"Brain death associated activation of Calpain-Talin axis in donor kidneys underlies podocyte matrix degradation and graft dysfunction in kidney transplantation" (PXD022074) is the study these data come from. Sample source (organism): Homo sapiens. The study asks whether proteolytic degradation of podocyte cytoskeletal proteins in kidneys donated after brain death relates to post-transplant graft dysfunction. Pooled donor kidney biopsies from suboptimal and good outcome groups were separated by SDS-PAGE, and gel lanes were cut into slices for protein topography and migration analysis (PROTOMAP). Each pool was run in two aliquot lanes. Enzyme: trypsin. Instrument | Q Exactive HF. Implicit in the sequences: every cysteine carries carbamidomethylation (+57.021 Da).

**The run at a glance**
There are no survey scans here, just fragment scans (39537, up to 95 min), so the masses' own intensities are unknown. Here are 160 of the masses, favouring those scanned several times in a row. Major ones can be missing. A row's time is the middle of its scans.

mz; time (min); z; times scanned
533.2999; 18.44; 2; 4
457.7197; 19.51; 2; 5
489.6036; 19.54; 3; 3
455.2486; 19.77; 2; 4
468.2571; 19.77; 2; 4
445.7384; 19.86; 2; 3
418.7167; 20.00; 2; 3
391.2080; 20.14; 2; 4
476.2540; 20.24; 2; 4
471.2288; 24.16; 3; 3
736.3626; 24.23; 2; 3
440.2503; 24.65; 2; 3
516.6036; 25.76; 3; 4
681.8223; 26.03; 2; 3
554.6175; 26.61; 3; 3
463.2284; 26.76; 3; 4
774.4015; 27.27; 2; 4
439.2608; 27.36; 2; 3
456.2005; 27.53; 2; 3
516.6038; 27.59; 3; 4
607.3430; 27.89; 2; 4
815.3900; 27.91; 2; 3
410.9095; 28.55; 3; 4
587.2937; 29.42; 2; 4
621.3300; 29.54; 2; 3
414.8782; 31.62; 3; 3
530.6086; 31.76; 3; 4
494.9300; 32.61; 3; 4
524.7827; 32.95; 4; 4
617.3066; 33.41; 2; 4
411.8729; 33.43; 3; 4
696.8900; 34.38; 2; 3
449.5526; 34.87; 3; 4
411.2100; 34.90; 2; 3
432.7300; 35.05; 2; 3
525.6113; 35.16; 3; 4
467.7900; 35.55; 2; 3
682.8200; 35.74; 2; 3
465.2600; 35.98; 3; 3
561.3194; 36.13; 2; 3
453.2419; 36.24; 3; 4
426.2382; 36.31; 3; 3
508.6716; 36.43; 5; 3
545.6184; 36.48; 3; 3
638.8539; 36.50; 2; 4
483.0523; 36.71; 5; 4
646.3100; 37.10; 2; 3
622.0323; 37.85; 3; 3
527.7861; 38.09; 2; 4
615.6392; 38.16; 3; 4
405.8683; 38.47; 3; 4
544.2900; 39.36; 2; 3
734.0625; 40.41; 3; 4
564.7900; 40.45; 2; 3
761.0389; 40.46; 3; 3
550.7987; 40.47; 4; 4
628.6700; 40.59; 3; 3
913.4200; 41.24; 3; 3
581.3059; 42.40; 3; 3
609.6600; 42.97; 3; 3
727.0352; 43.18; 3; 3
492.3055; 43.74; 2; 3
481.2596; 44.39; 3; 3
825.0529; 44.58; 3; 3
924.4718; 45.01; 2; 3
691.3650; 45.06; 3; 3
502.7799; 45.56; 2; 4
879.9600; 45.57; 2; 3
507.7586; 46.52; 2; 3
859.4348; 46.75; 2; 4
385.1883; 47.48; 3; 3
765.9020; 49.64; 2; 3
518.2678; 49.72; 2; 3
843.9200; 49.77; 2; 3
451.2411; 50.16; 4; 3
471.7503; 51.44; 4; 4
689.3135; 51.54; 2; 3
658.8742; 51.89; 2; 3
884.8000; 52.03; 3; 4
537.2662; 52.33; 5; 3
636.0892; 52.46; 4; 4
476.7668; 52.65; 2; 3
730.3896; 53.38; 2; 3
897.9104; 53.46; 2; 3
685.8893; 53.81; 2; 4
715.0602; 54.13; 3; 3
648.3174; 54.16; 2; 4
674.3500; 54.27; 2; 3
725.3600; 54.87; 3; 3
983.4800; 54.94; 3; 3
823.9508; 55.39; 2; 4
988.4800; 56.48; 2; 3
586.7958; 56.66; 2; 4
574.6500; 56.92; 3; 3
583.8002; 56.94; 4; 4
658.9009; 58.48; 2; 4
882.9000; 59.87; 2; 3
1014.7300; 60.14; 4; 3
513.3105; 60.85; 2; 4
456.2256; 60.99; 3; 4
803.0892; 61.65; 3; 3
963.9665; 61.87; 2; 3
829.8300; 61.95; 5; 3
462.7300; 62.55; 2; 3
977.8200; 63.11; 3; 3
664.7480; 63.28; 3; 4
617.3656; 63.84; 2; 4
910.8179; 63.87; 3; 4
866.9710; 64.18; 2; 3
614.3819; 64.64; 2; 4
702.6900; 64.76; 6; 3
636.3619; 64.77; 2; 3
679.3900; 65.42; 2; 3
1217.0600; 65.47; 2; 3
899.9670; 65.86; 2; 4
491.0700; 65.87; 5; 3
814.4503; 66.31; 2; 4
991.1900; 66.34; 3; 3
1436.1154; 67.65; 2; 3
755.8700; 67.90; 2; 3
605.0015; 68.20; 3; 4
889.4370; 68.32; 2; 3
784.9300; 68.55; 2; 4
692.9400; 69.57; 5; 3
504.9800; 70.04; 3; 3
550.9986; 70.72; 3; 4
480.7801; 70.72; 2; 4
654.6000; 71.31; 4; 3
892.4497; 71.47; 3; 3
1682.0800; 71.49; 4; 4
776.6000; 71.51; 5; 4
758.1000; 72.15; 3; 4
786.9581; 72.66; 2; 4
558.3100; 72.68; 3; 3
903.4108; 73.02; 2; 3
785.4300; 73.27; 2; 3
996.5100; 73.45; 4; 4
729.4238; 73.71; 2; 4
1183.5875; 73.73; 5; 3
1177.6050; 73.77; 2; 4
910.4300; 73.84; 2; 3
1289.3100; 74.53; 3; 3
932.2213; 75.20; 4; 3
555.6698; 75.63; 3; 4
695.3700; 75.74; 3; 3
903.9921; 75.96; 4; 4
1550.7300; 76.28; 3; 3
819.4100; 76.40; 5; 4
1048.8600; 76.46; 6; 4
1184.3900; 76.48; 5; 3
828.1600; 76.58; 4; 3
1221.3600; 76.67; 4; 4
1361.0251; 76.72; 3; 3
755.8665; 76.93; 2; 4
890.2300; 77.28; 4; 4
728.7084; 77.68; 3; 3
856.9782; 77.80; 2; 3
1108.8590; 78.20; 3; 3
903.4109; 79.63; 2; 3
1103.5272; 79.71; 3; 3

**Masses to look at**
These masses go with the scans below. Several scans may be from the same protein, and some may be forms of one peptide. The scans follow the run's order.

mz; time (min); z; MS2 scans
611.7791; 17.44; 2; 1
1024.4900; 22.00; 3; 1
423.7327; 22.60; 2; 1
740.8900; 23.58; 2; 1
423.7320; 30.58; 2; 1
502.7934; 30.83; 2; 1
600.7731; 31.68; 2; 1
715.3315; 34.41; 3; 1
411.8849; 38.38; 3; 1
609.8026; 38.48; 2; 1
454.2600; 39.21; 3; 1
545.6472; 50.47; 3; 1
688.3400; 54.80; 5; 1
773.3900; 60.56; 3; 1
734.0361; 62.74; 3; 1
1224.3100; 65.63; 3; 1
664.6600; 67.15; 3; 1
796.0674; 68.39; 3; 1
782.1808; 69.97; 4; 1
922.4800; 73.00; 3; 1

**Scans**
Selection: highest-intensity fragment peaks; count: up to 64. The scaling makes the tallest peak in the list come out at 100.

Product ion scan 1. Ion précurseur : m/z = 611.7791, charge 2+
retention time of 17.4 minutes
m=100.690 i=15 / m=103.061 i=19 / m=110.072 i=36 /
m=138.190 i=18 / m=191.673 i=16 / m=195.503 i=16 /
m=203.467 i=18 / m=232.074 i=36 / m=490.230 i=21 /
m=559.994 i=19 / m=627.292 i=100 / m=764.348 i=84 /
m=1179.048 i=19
Peptide candidates:
1. ACNIHHNNSR [90%]
Ions assigned:
- 490.230: y4
- 627.292: y5
- 764.348: y6
- 232.074: b2
- 110.072: imm. H

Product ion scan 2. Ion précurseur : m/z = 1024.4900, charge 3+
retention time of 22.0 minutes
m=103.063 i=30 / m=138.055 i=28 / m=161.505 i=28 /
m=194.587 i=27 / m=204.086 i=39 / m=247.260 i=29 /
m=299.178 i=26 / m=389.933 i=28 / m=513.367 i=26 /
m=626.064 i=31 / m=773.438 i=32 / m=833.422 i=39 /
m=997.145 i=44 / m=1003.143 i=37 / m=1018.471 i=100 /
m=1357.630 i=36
Peptide candidates: unidentified

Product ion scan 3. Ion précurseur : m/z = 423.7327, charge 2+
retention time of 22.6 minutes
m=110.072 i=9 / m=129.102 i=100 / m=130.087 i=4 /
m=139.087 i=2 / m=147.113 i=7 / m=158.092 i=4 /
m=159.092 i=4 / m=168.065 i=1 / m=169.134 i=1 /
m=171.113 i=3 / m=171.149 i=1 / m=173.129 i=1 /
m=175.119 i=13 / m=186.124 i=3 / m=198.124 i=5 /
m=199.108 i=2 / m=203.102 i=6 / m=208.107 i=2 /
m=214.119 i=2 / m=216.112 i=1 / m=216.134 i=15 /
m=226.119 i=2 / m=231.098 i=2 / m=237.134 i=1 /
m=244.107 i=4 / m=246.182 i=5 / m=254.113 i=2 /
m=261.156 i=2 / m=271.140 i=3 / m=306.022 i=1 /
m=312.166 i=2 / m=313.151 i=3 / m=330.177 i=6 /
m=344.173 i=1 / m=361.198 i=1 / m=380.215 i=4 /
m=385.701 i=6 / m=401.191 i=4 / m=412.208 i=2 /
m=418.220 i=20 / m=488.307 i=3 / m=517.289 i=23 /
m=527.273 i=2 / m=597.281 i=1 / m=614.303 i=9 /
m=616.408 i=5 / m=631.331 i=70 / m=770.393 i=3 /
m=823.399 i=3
Peptide candidates:
1. SKNVGWR [99%]
Ions assigned:
- 175.119: y1
- 361.198: y2
- 418.220: y3
- 517.289: y4
- 631.331: y5
- 380.215: y6 2+
- 216.134: b2
- 330.177: b3
- 158.092: y1-NH3
- 344.173: y2-NH3
- 401.191: y3-NH3
- 614.303: y5-NH3
- 198.124: b2-H2O
- 199.108: b2-NH3
- 312.166: b3-H2O
- 313.151: b3-NH3
- 186.124: NV-CO internal
- 214.119: NV internal
- 216.112: GW-CO internal
- 244.107: GW internal
- 271.140: NVG internal
- 159.092: imm. W

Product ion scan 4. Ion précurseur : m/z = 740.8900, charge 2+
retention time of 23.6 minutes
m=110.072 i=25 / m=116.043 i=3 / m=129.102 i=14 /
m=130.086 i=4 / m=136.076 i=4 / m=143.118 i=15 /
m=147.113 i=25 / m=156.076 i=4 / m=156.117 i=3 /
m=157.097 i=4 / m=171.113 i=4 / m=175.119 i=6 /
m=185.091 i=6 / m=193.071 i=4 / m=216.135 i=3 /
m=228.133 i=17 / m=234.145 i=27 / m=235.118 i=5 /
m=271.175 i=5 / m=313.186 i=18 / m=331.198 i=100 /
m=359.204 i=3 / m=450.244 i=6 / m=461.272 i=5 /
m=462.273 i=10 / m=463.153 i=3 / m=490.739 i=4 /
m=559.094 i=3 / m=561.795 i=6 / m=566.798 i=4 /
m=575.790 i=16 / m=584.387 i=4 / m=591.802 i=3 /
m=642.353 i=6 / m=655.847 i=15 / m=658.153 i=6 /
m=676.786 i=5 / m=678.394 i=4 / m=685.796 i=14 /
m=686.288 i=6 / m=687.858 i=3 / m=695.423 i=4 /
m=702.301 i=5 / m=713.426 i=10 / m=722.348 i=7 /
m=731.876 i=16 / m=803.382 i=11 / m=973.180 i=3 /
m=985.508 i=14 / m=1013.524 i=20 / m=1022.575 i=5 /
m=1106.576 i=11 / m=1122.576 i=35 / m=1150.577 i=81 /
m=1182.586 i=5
Peptide candidates:
1. GLGACTSRPIHPSK [99%]
Ions assigned:
- 147.113: y1
- 234.145: y2
- 331.198: y3
- 678.394: y6
- 461.272: y8 2+
- 1022.575: y9
- 591.802: y10 2+
- 171.113: b2
- 228.133: b3
- 803.382: b8
- 1013.524: b10
- 1150.577: b11
- 575.790: b11 2+
- 129.102: y1-H2O
- 130.086: y1-NH3
- 216.135: y2-H2O
- 313.186: y3-H2O
- 450.244: y4-H2O
- 566.798: b11-H2O 2+
- 143.118: a2
- 731.876: prec-H2O 2+
- 157.097: PS-CO internal
- 185.091: PS internal
- 235.118: HP internal
- 110.072: imm. H

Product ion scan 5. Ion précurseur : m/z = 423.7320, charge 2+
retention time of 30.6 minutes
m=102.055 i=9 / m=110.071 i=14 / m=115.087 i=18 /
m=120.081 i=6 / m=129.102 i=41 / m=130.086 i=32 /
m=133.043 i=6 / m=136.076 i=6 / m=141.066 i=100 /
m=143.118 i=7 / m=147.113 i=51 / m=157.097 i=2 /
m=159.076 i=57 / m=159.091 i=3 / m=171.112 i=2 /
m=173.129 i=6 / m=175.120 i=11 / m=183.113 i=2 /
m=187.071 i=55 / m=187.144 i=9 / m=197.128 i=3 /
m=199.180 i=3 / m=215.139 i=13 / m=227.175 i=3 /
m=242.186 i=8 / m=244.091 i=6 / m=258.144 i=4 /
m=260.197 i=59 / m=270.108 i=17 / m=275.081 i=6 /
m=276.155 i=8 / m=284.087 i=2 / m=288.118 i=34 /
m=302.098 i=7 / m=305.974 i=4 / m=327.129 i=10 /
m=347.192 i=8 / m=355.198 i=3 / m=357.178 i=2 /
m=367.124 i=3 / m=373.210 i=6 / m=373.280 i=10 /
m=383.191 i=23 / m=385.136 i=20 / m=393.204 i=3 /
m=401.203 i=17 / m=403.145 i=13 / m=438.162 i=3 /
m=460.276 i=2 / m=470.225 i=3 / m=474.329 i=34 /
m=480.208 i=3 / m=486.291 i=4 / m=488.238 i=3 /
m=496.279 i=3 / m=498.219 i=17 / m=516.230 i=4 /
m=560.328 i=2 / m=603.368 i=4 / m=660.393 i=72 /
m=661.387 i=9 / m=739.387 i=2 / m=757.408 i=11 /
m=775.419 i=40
Peptide candidates:
1. ADGETILK [99%]
Ions assigned:
- 147.113: y1
- 260.197: y2
- 373.280: y3
- 474.329: y4
- 603.368: y5
- 660.393: y6
- 775.419: y7
- 187.071: b2
- 244.091: b3
- 129.102: y1-H2O
- 130.086: y1-NH3
- 242.186: y2-H2O
- 757.408: y7-H2O
- 159.076: a2
- 187.144: TI-CO internal
- 197.128: TI-H2O internal
- 199.180: IL-CO internal
- 215.139: TI internal
- 227.175: IL internal
- 270.108: GET-H2O internal
- 284.087: DGE-H2O internal
- 288.118: GET internal
- 302.098: DGE internal
- 401.203: GETI internal
- 403.145: DGET internal
- 102.055: imm. E

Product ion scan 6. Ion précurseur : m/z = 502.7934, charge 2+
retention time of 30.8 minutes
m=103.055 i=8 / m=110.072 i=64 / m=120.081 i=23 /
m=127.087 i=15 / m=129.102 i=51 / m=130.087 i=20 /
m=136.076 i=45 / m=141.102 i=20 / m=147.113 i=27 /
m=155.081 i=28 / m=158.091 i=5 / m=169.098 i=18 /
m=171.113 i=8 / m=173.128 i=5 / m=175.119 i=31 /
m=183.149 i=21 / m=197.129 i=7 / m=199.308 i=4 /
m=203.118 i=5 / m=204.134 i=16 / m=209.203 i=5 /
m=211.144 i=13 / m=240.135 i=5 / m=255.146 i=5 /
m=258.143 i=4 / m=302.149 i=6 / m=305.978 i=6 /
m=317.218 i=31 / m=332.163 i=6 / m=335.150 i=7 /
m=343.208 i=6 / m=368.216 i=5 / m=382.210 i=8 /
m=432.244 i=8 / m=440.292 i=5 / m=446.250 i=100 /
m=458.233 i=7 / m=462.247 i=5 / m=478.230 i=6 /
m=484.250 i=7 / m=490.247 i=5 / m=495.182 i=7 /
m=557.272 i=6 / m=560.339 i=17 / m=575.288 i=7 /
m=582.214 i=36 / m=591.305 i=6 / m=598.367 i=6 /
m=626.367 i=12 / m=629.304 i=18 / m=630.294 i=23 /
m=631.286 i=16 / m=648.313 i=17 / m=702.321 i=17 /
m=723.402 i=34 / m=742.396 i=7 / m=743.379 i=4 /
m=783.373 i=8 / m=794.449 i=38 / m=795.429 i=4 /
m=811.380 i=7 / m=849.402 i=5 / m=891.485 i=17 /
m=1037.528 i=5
Peptide candidates:
1. LPAYKDLGK [99%]
Ions assigned:
- 147.113: y1
- 204.134: y2
- 317.218: y3
- 432.244: y4
- 560.339: y5
- 723.402: y6
- 891.485: y8
- 446.250: y8 2+
- 211.144: b2
- 129.102: y1-H2O
- 130.087: y1-NH3
- 183.149: a2
- 478.230: AYKD internal
- 136.076: imm. Y

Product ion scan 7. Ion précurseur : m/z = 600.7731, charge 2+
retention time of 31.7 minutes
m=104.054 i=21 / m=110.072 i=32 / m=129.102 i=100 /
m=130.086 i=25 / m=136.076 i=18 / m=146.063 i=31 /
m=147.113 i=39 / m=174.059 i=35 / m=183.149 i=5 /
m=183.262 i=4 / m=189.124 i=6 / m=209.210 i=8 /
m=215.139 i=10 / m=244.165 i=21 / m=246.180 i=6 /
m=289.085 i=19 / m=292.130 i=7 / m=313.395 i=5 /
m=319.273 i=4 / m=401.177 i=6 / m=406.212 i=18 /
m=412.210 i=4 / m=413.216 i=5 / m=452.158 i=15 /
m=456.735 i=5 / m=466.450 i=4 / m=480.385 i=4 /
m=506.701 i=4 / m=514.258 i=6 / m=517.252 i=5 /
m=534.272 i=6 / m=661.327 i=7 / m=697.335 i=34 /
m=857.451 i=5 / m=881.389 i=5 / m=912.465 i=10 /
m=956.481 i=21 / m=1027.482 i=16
Peptide candidates:
1. [+42.0106]-MDSKYQCVK [99%]
Ions assigned:
- 147.113: y1
- 246.180: y2
- 406.212: y3
- 534.272: y4
- 697.335: y5
- 413.216: y6 2+
- 912.465: y7
- 456.735: y7 2+
- 1027.482: y8
- 174.059: b1
- 289.085: b2
- 129.102: y1-H2O
- 130.086: y1-NH3
- 146.063: a1
- 292.130: YQ internal
- 452.158: YQC internal
- 104.054: imm. M
- 136.076: imm. Y

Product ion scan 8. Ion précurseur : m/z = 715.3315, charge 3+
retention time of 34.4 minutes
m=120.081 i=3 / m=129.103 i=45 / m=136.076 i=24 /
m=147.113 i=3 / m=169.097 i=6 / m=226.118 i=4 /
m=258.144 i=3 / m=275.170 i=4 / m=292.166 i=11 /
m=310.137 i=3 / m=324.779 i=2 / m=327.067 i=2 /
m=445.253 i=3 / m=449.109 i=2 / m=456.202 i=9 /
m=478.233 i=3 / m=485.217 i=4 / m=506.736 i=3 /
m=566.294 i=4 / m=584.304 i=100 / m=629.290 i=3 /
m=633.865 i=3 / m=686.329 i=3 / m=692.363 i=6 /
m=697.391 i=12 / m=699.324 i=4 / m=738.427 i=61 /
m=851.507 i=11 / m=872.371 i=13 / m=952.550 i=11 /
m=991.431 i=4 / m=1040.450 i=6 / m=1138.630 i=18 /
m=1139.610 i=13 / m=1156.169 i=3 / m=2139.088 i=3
Peptide candidates:
1. NDKEAAGEGPALYEDPPDQK [90%]
Ions assigned:
- 147.113: y1
- 275.170: y2
- 584.304: y5
- 699.324: y6
- 991.431: y8
- 629.290: b6
- 872.371: b9
- 485.217: b10 2+
- 1040.450: b11
- 129.103: y1-H2O
- 258.144: y2-NH3
- 566.294: y5-H2O
- 169.097: PA internal
- 226.118: GPA internal
- 310.137: DPP internal
- 136.076: imm. Y

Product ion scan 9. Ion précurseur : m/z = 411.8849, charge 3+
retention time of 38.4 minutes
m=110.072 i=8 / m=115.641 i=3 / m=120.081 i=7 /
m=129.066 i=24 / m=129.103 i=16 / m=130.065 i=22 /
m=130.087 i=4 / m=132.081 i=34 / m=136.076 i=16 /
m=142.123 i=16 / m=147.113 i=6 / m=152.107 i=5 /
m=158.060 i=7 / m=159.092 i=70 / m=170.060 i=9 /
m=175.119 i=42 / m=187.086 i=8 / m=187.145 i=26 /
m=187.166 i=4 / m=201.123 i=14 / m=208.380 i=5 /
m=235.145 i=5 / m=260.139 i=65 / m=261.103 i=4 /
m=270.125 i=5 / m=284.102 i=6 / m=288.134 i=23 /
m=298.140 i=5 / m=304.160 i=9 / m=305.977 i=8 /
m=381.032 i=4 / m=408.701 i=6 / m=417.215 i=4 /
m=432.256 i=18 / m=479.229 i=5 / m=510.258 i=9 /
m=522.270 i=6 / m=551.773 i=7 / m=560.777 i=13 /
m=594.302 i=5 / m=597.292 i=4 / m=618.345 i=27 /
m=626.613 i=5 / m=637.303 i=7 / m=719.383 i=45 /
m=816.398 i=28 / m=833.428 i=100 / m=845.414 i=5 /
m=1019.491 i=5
Peptide candidates:
1. ITWNTWKER [99%]
Ions assigned:
- 175.119: y1
- 304.160: y2
- 432.256: y3
- 618.345: y4
- 719.383: y5
- 833.428: y6
- 417.215: y6 2+
- 1019.491: y7
- 510.258: y7 2+
- 560.777: y8 2+
- 816.398: y6-NH3
- 408.701: y6-NH3 2+
- 551.773: y8-H2O 2+
- 187.145: a2
- 260.139: TW-CO internal
- 270.125: TW-H2O internal
- 288.134: TW internal
- 159.092: imm. W

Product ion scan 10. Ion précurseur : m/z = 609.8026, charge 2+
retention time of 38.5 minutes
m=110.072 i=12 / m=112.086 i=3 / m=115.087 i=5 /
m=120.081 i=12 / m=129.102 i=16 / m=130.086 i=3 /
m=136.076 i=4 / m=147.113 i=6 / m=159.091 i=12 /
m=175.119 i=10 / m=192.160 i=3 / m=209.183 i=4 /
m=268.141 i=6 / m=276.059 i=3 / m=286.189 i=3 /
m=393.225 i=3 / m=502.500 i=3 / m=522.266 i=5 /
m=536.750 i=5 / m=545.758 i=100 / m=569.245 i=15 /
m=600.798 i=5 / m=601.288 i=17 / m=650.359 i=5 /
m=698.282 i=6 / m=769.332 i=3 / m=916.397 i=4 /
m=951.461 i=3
Peptide candidates:
1. [-17.0265]-QRWDEAFRK [99%]
Ions assigned:
- 147.113: y1
- 650.359: y5
- 951.461: y7
- 268.141: b2
- 569.245: b4
- 698.282: b5
- 769.332: b6
- 916.397: b7
- 536.750: b8 2+
- 129.102: y1-H2O
- 130.086: y1-NH3
- 286.189: y2-NH3
- 600.798: prec-H2O 2+
- 601.288: prec-NH3 2+
- 112.086: imm. R-NH3
- 120.081: imm. F
- 159.091: imm. W

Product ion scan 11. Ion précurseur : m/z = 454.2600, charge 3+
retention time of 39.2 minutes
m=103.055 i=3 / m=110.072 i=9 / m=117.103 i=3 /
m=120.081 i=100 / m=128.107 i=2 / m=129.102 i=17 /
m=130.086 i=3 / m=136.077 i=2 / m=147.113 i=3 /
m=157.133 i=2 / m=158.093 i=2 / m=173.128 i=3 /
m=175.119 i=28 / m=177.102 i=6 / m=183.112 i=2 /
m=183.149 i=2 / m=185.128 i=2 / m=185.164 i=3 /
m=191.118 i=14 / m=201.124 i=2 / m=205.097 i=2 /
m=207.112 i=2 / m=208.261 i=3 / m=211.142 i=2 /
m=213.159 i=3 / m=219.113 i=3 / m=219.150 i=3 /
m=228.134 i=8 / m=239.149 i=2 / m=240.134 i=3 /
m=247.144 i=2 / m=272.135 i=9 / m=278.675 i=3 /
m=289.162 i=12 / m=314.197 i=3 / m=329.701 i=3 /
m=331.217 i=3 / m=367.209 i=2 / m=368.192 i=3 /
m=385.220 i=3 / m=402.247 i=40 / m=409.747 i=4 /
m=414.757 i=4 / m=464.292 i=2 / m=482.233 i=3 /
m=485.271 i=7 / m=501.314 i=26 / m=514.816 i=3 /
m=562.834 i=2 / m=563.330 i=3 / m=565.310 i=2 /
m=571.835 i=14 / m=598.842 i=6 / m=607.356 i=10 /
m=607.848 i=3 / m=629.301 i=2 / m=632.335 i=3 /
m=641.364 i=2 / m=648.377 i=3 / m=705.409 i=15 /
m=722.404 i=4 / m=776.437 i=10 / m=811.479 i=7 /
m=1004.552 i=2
Peptide candidates:
1. FANTVGLVVERR [98%]
Ions assigned:
- 175.119: y1
- 331.217: y2
- 329.701: y5 2+
- 414.757: y7 2+
- 464.292: y8 2+
- 514.816: y9 2+
- 571.835: y10 2+
- 607.356: y11 2+
- 219.113: b2
- 158.093: y1-NH3
- 314.197: y2-NH3
- 811.479: y7-NH3
- 562.834: y10-H2O 2+
- 563.330: y10-NH3 2+
- 598.842: y11-NH3 2+
- 191.118: a2
- 173.128: TV-CO internal
- 183.112: TV-H2O internal
- 185.164: LV-CO internal
- 201.124: TV internal
- 213.159: LV internal
- 367.209: VER-H2O internal
- 385.220: VER internal
- 120.081: imm. F
Likely interfering peptide: VQKEVAGFVLNR (3+), giving b2 228.134, y2 289.162, y3 402.247, b4 485.271, y4 501.314, y6 705.409, y9 1004.552

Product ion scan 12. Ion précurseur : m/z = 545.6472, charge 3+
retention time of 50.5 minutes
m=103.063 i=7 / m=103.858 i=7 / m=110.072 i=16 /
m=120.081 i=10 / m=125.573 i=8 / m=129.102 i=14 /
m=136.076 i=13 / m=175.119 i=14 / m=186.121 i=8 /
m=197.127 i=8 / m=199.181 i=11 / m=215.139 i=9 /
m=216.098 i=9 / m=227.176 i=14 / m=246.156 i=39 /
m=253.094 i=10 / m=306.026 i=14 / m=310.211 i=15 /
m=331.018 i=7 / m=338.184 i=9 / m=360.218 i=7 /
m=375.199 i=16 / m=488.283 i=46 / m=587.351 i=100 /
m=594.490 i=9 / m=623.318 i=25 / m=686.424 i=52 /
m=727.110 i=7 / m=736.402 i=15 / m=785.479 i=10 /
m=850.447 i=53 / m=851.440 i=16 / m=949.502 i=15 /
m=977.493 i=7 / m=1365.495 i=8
Peptide candidates:
1. LLHDSGLNVVVLEAR [99%]
Ions assigned:
- 175.119: y1
- 246.156: y2
- 375.199: y3
- 488.283: y4
- 587.351: y5
- 686.424: y6
- 785.479: y7
- 227.176: b2
- 623.318: b6
- 736.402: b7
- 850.447: b8
- 949.502: b9
- 199.181: a2
- 253.094: HD internal
- 110.072: imm. H

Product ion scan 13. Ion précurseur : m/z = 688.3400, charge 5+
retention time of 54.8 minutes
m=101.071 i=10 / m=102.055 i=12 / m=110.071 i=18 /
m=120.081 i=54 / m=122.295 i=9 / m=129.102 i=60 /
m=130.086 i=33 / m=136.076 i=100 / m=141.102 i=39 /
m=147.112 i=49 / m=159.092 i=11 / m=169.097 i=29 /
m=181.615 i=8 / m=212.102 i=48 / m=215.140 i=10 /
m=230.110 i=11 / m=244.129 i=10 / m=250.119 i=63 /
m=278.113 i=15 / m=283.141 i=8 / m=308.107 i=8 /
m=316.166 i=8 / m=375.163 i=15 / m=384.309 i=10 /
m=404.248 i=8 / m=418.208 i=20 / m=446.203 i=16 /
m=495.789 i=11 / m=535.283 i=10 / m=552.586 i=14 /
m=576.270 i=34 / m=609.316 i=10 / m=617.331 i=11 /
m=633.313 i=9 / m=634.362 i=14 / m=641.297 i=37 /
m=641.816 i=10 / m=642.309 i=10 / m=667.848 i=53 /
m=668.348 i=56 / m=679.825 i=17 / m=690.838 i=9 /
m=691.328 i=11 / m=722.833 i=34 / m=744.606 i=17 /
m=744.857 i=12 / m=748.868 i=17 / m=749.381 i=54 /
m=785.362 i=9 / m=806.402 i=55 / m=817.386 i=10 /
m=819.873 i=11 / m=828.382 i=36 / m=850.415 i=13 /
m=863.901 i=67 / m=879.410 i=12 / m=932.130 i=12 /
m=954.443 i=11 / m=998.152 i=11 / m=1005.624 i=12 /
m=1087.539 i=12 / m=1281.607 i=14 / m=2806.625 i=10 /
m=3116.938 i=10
Peptide candidates:
1. APNYPTEGNHRVEFNVNYTQDLDKVMSAVK as its M+1 isotope [90%]
Ions assigned:
- 147.112: y1
- 404.248: y4
- 535.283: y5
- 634.362: y6
- 495.789: y9 2+
- 617.331: y11 2+
- 667.848: y12 2+
- 749.381: y13 2+
- 806.402: y14 2+
- 169.097: b2
- 283.141: b3
- 446.203: b4
- 863.901: b15 2+
- 576.270: b15 3+
- 129.102: y1-H2O
- 130.086: y1-NH3
- 141.102: a2
- 418.208: a4
- 212.102: PN internal
- 244.129: DK internal
- 250.119: NY-CO internal
- 278.113: NY internal
- 375.163: PNY internal
- 101.071: imm. Q
- 102.055: imm. E
- 110.071: imm. H
- 120.081: imm. F
- 136.076: imm. Y
- 668.348: y12 2+ iso1

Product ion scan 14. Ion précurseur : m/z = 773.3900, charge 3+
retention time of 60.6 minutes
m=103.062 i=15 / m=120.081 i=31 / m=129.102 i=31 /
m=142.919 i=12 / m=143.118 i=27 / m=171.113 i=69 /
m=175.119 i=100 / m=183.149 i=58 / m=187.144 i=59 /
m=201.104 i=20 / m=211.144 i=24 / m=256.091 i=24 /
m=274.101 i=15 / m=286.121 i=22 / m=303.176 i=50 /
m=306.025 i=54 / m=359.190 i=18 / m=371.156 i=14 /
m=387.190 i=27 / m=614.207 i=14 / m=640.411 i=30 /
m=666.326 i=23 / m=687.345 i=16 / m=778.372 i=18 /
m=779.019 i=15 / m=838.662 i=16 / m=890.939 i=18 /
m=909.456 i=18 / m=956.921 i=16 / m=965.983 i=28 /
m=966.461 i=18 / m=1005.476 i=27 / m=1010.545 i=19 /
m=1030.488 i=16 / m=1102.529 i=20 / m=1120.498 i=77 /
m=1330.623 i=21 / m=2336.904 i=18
Peptide candidates: unknown

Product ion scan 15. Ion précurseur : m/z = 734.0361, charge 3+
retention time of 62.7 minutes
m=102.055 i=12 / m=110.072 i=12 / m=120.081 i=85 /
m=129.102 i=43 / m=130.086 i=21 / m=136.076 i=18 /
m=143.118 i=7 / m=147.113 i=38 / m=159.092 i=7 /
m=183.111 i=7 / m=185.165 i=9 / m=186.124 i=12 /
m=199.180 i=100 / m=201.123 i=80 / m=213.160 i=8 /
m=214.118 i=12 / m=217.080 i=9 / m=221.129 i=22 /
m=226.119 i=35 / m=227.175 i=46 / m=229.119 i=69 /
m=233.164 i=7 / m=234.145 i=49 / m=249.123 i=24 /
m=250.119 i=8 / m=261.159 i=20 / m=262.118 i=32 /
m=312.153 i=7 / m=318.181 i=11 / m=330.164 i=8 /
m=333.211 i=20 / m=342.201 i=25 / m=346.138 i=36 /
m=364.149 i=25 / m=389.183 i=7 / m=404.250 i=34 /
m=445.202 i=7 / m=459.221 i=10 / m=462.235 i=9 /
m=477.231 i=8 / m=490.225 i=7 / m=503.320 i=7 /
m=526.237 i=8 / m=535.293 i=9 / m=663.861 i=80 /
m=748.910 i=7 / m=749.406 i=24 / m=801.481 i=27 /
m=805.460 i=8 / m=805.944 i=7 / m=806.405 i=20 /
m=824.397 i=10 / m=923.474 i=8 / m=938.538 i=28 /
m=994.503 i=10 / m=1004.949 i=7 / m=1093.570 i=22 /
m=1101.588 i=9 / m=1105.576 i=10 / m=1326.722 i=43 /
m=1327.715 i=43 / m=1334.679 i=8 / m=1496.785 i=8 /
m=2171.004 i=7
Peptide candidates:
1. VEFNVNYTQDLDKVMSAVK [90%]
Ions assigned:
- 147.113: y1
- 404.250: y4
- 535.293: y5
- 1105.576: y10
- 1334.679: y12
- 806.405: y14 2+
- 229.119: b2
- 490.225: b4
- 129.102: y1-H2O
- 130.086: y1-NH3
- 824.397: b14-H2O 2+
- 201.123: a2
- 462.235: a4
- 389.183: VMSA internal
- 102.055: imm. E
- 120.081: imm. F
- 136.076: imm. Y
Likely interfering peptide: ILDTFLGLPQYHGLQVAVSK (3+), giving b2 227.175, y2 234.145, y3 333.211, b3 342.201, y5 503.320, y8 801.481, y9 938.538, y12 1326.722

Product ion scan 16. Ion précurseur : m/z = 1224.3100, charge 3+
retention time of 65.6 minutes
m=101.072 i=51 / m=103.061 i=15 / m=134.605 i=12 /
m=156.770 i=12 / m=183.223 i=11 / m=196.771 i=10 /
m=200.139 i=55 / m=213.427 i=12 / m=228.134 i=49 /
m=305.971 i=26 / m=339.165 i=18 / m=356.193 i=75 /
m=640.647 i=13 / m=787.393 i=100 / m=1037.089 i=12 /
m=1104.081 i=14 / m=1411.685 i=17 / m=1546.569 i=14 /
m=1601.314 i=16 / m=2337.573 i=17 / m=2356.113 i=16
Peptide candidates:
1. NLQLDYVDLYLIHFPVSVKPGEEVIPKDENGK as its M+2 isotope [55%]
Ions assigned:
- 787.393: y7
- 1411.685: y13
- 228.134: b2
- 356.193: b3
- 339.165: b3-NH3
- 200.139: a2
- 101.072: imm. Q

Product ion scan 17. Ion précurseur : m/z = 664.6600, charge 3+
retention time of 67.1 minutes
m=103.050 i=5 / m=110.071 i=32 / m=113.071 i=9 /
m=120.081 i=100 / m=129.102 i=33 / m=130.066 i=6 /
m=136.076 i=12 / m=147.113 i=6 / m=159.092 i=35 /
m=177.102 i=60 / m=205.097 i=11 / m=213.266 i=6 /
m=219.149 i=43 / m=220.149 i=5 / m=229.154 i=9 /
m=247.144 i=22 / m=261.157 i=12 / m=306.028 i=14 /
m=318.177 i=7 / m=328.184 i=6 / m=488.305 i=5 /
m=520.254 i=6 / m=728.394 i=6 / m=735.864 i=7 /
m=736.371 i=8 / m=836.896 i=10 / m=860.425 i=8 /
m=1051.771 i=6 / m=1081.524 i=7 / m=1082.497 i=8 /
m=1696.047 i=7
Peptide candidates:
1. GFLSDLRDMLDSHLENK as its M+2 isotope [75%]
Ions assigned:
- 147.113: y1
- 261.157: y2
- 735.864: y12 2+
- 836.896: y14 2+
- 205.097: b2
- 318.177: b3
- 129.102: y1-H2O
- 177.102: a2
- 110.071: imm. H
- 120.081: imm. F
- 736.371: y12 2+ iso1

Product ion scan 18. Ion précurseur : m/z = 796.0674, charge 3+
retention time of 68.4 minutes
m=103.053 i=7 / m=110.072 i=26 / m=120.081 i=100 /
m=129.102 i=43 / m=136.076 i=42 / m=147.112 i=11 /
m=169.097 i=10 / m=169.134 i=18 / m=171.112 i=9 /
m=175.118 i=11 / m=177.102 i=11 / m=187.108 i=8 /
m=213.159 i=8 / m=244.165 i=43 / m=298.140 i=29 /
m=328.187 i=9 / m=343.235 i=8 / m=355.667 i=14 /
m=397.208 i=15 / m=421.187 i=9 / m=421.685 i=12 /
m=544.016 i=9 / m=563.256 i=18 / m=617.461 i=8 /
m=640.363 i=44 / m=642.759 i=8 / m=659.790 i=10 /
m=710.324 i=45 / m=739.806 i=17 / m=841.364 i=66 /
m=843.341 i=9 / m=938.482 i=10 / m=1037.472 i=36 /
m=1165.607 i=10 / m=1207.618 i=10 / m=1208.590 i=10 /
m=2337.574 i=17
Peptide candidates:
1. [+26.0157]-LNDGHFMPVLGFGTYAPAEVPK [40%]
Ions assigned:
- 147.112: y1
- 244.165: y2
- 343.235: y3
- 640.363: y6
- 563.256: b5
- 710.324: b6
- 355.667: b6 2+
- 841.364: b7
- 421.187: b7 2+
- 1037.472: b9
- 129.102: y1-H2O
- 169.097: AP internal
- 171.112: LG internal
- 213.159: VL internal
- 298.140: PAE internal
- 397.208: PAEV internal
- 110.072: imm. H
- 120.081: imm. F
- 136.076: imm. Y

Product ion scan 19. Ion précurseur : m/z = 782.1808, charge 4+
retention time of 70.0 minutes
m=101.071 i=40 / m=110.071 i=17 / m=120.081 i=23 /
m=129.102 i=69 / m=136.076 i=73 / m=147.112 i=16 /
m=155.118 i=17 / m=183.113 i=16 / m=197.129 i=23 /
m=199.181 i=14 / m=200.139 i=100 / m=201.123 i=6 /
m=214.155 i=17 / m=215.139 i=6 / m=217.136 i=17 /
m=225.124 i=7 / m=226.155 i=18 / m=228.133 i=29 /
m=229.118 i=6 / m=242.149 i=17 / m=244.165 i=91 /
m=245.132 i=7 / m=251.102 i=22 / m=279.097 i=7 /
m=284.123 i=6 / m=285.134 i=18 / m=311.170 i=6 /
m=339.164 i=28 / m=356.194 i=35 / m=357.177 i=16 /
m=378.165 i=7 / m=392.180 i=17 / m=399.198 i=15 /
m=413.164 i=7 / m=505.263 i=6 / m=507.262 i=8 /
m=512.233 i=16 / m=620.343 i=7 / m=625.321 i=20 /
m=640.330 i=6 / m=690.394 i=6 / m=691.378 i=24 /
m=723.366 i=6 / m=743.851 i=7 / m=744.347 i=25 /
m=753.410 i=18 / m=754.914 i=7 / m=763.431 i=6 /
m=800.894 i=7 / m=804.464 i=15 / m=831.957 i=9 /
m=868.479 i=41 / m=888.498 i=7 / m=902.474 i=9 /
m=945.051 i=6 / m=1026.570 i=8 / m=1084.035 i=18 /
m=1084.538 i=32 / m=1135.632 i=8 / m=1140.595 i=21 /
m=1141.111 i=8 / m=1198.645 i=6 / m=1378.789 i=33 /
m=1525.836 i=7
Peptide candidates:
1. NLQLDYVDLYLIHFPVSVKPGEEVIPK [90%]
Ions assigned:
- 147.112: y1
- 244.165: y2
- 868.479: y8
- 1378.789: y13
- 1525.836: y14
- 763.431: y14 2+
- 831.957: y15 2+
- 888.498: y16 2+
- 945.051: y17 2+
- 1026.570: y18 2+
- 228.133: b2
- 356.194: b3
- 753.410: b19 3+
- 129.102: y1-H2O
- 226.155: y2-H2O
- 754.914: y14-NH3 2+
- 339.164: b3-NH3
- 200.139: a2
- 197.129: PV internal
- 201.123: LD-CO internal
- 214.155: LQ-CO internal
- 229.118: LD internal
- 242.149: LQ internal
- 251.102: DY-CO internal
- 279.097: DY internal
- 284.123: PGE internal
- 285.134: HF internal
- 357.177: QLD internal
- 378.165: DYV internal
- 392.180: LDY internal
- 413.164: PGEE internal
- 505.263: DLYL internal
- 512.233: PGEEV internal
- 625.321: PGEEVI internal
- 101.071: imm. Q
- 110.071: imm. H
- 120.081: imm. F
- 136.076: imm. Y

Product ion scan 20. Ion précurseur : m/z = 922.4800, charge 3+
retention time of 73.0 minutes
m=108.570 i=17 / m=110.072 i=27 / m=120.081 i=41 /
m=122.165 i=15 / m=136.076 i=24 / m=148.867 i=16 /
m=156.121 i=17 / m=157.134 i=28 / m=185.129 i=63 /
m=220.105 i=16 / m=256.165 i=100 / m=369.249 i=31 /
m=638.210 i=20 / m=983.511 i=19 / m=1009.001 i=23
Peptide candidates:
1. AIALIAEMIHTASLVHDDVIDDASSR as its M+2 isotope [60%]
Ions assigned:
- 185.129: b2
- 256.165: b3
- 369.249: b4
- 157.134: a2
- 110.072: imm. H

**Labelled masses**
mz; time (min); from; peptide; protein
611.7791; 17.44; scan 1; ACNIHHNNSR; PDSS1
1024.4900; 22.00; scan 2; unassigned; -
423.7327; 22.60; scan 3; SKNVGWR; APEX1
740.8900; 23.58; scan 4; GLGACTSRPIHPSK; NIF3L1
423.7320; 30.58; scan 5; ADGETILK; SMS
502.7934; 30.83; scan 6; LPAYKDLGK; MRPL3
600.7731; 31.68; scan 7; [+42.0106]-MDSKYQCVK; AKR1C1 (or a close relative)
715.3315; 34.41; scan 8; NDKEAAGEGPALYEDPPDQK; APEX1
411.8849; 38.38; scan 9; ITWNTWKER; NIF3L1
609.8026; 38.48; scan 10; [-17.0265]-QRWDEAFRK; APEX1
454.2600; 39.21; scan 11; FANTVGLVVERR; HAAO
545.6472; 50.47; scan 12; LLHDSGLNVVVLEAR; MAOB
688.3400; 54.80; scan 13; APNYPTEGNHRVEFNVNYTQDLDKVMSAVK as its M+1 isotope; NIF3L1
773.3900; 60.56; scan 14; unassigned; -
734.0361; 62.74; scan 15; VEFNVNYTQDLDKVMSAVK; NIF3L1
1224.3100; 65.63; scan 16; NLQLDYVDLYLIHFPVSVKPGEEVIPKDENGK as its M+2 isotope (uncertain); AKR1C1 (or a close relative), if the peptide is right
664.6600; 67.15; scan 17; GFLSDLRDMLDSHLENK as its M+2 isotope (uncertain); NIF3L1, if the peptide is right
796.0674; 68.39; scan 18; [+26.0157]-LNDGHFMPVLGFGTYAPAEVPK (only a guess); AKR1C1 (or a close relative), if the peptide is right
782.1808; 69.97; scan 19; NLQLDYVDLYLIHFPVSVKPGEEVIPK; AKR1C1 (or a close relative)
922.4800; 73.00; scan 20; AIALIAEMIHTASLVHDDVIDDASSR as its M+2 isotope (uncertain); PDSS1, if the peptide is right

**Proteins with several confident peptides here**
- Scans 3, 8 and 10: 3 peptides of DNA repair nuclease/redox regulator APEX1 (APEX1, P27695). These scans cover residues 33-52, 186-194 and 275-281 of its 318 residues.
- Scans 4, 9, 13 and 15: 4 peptides of NIF3-like protein 1 (NIF3L1, Q9GZT8). These scans cover residues 103-111 and 144-187 of its 377 residues. Scan 17 may belong here too.
- Scans 7 and 19: 2 peptides of Aldo-keto reductase family 1 member C1 (AKR1C1, Q04828). These scans cover residues 1-9 and 105-131 of its 323 residues. Each could also come from a close relative. Scans 16 and 18 may belong here too.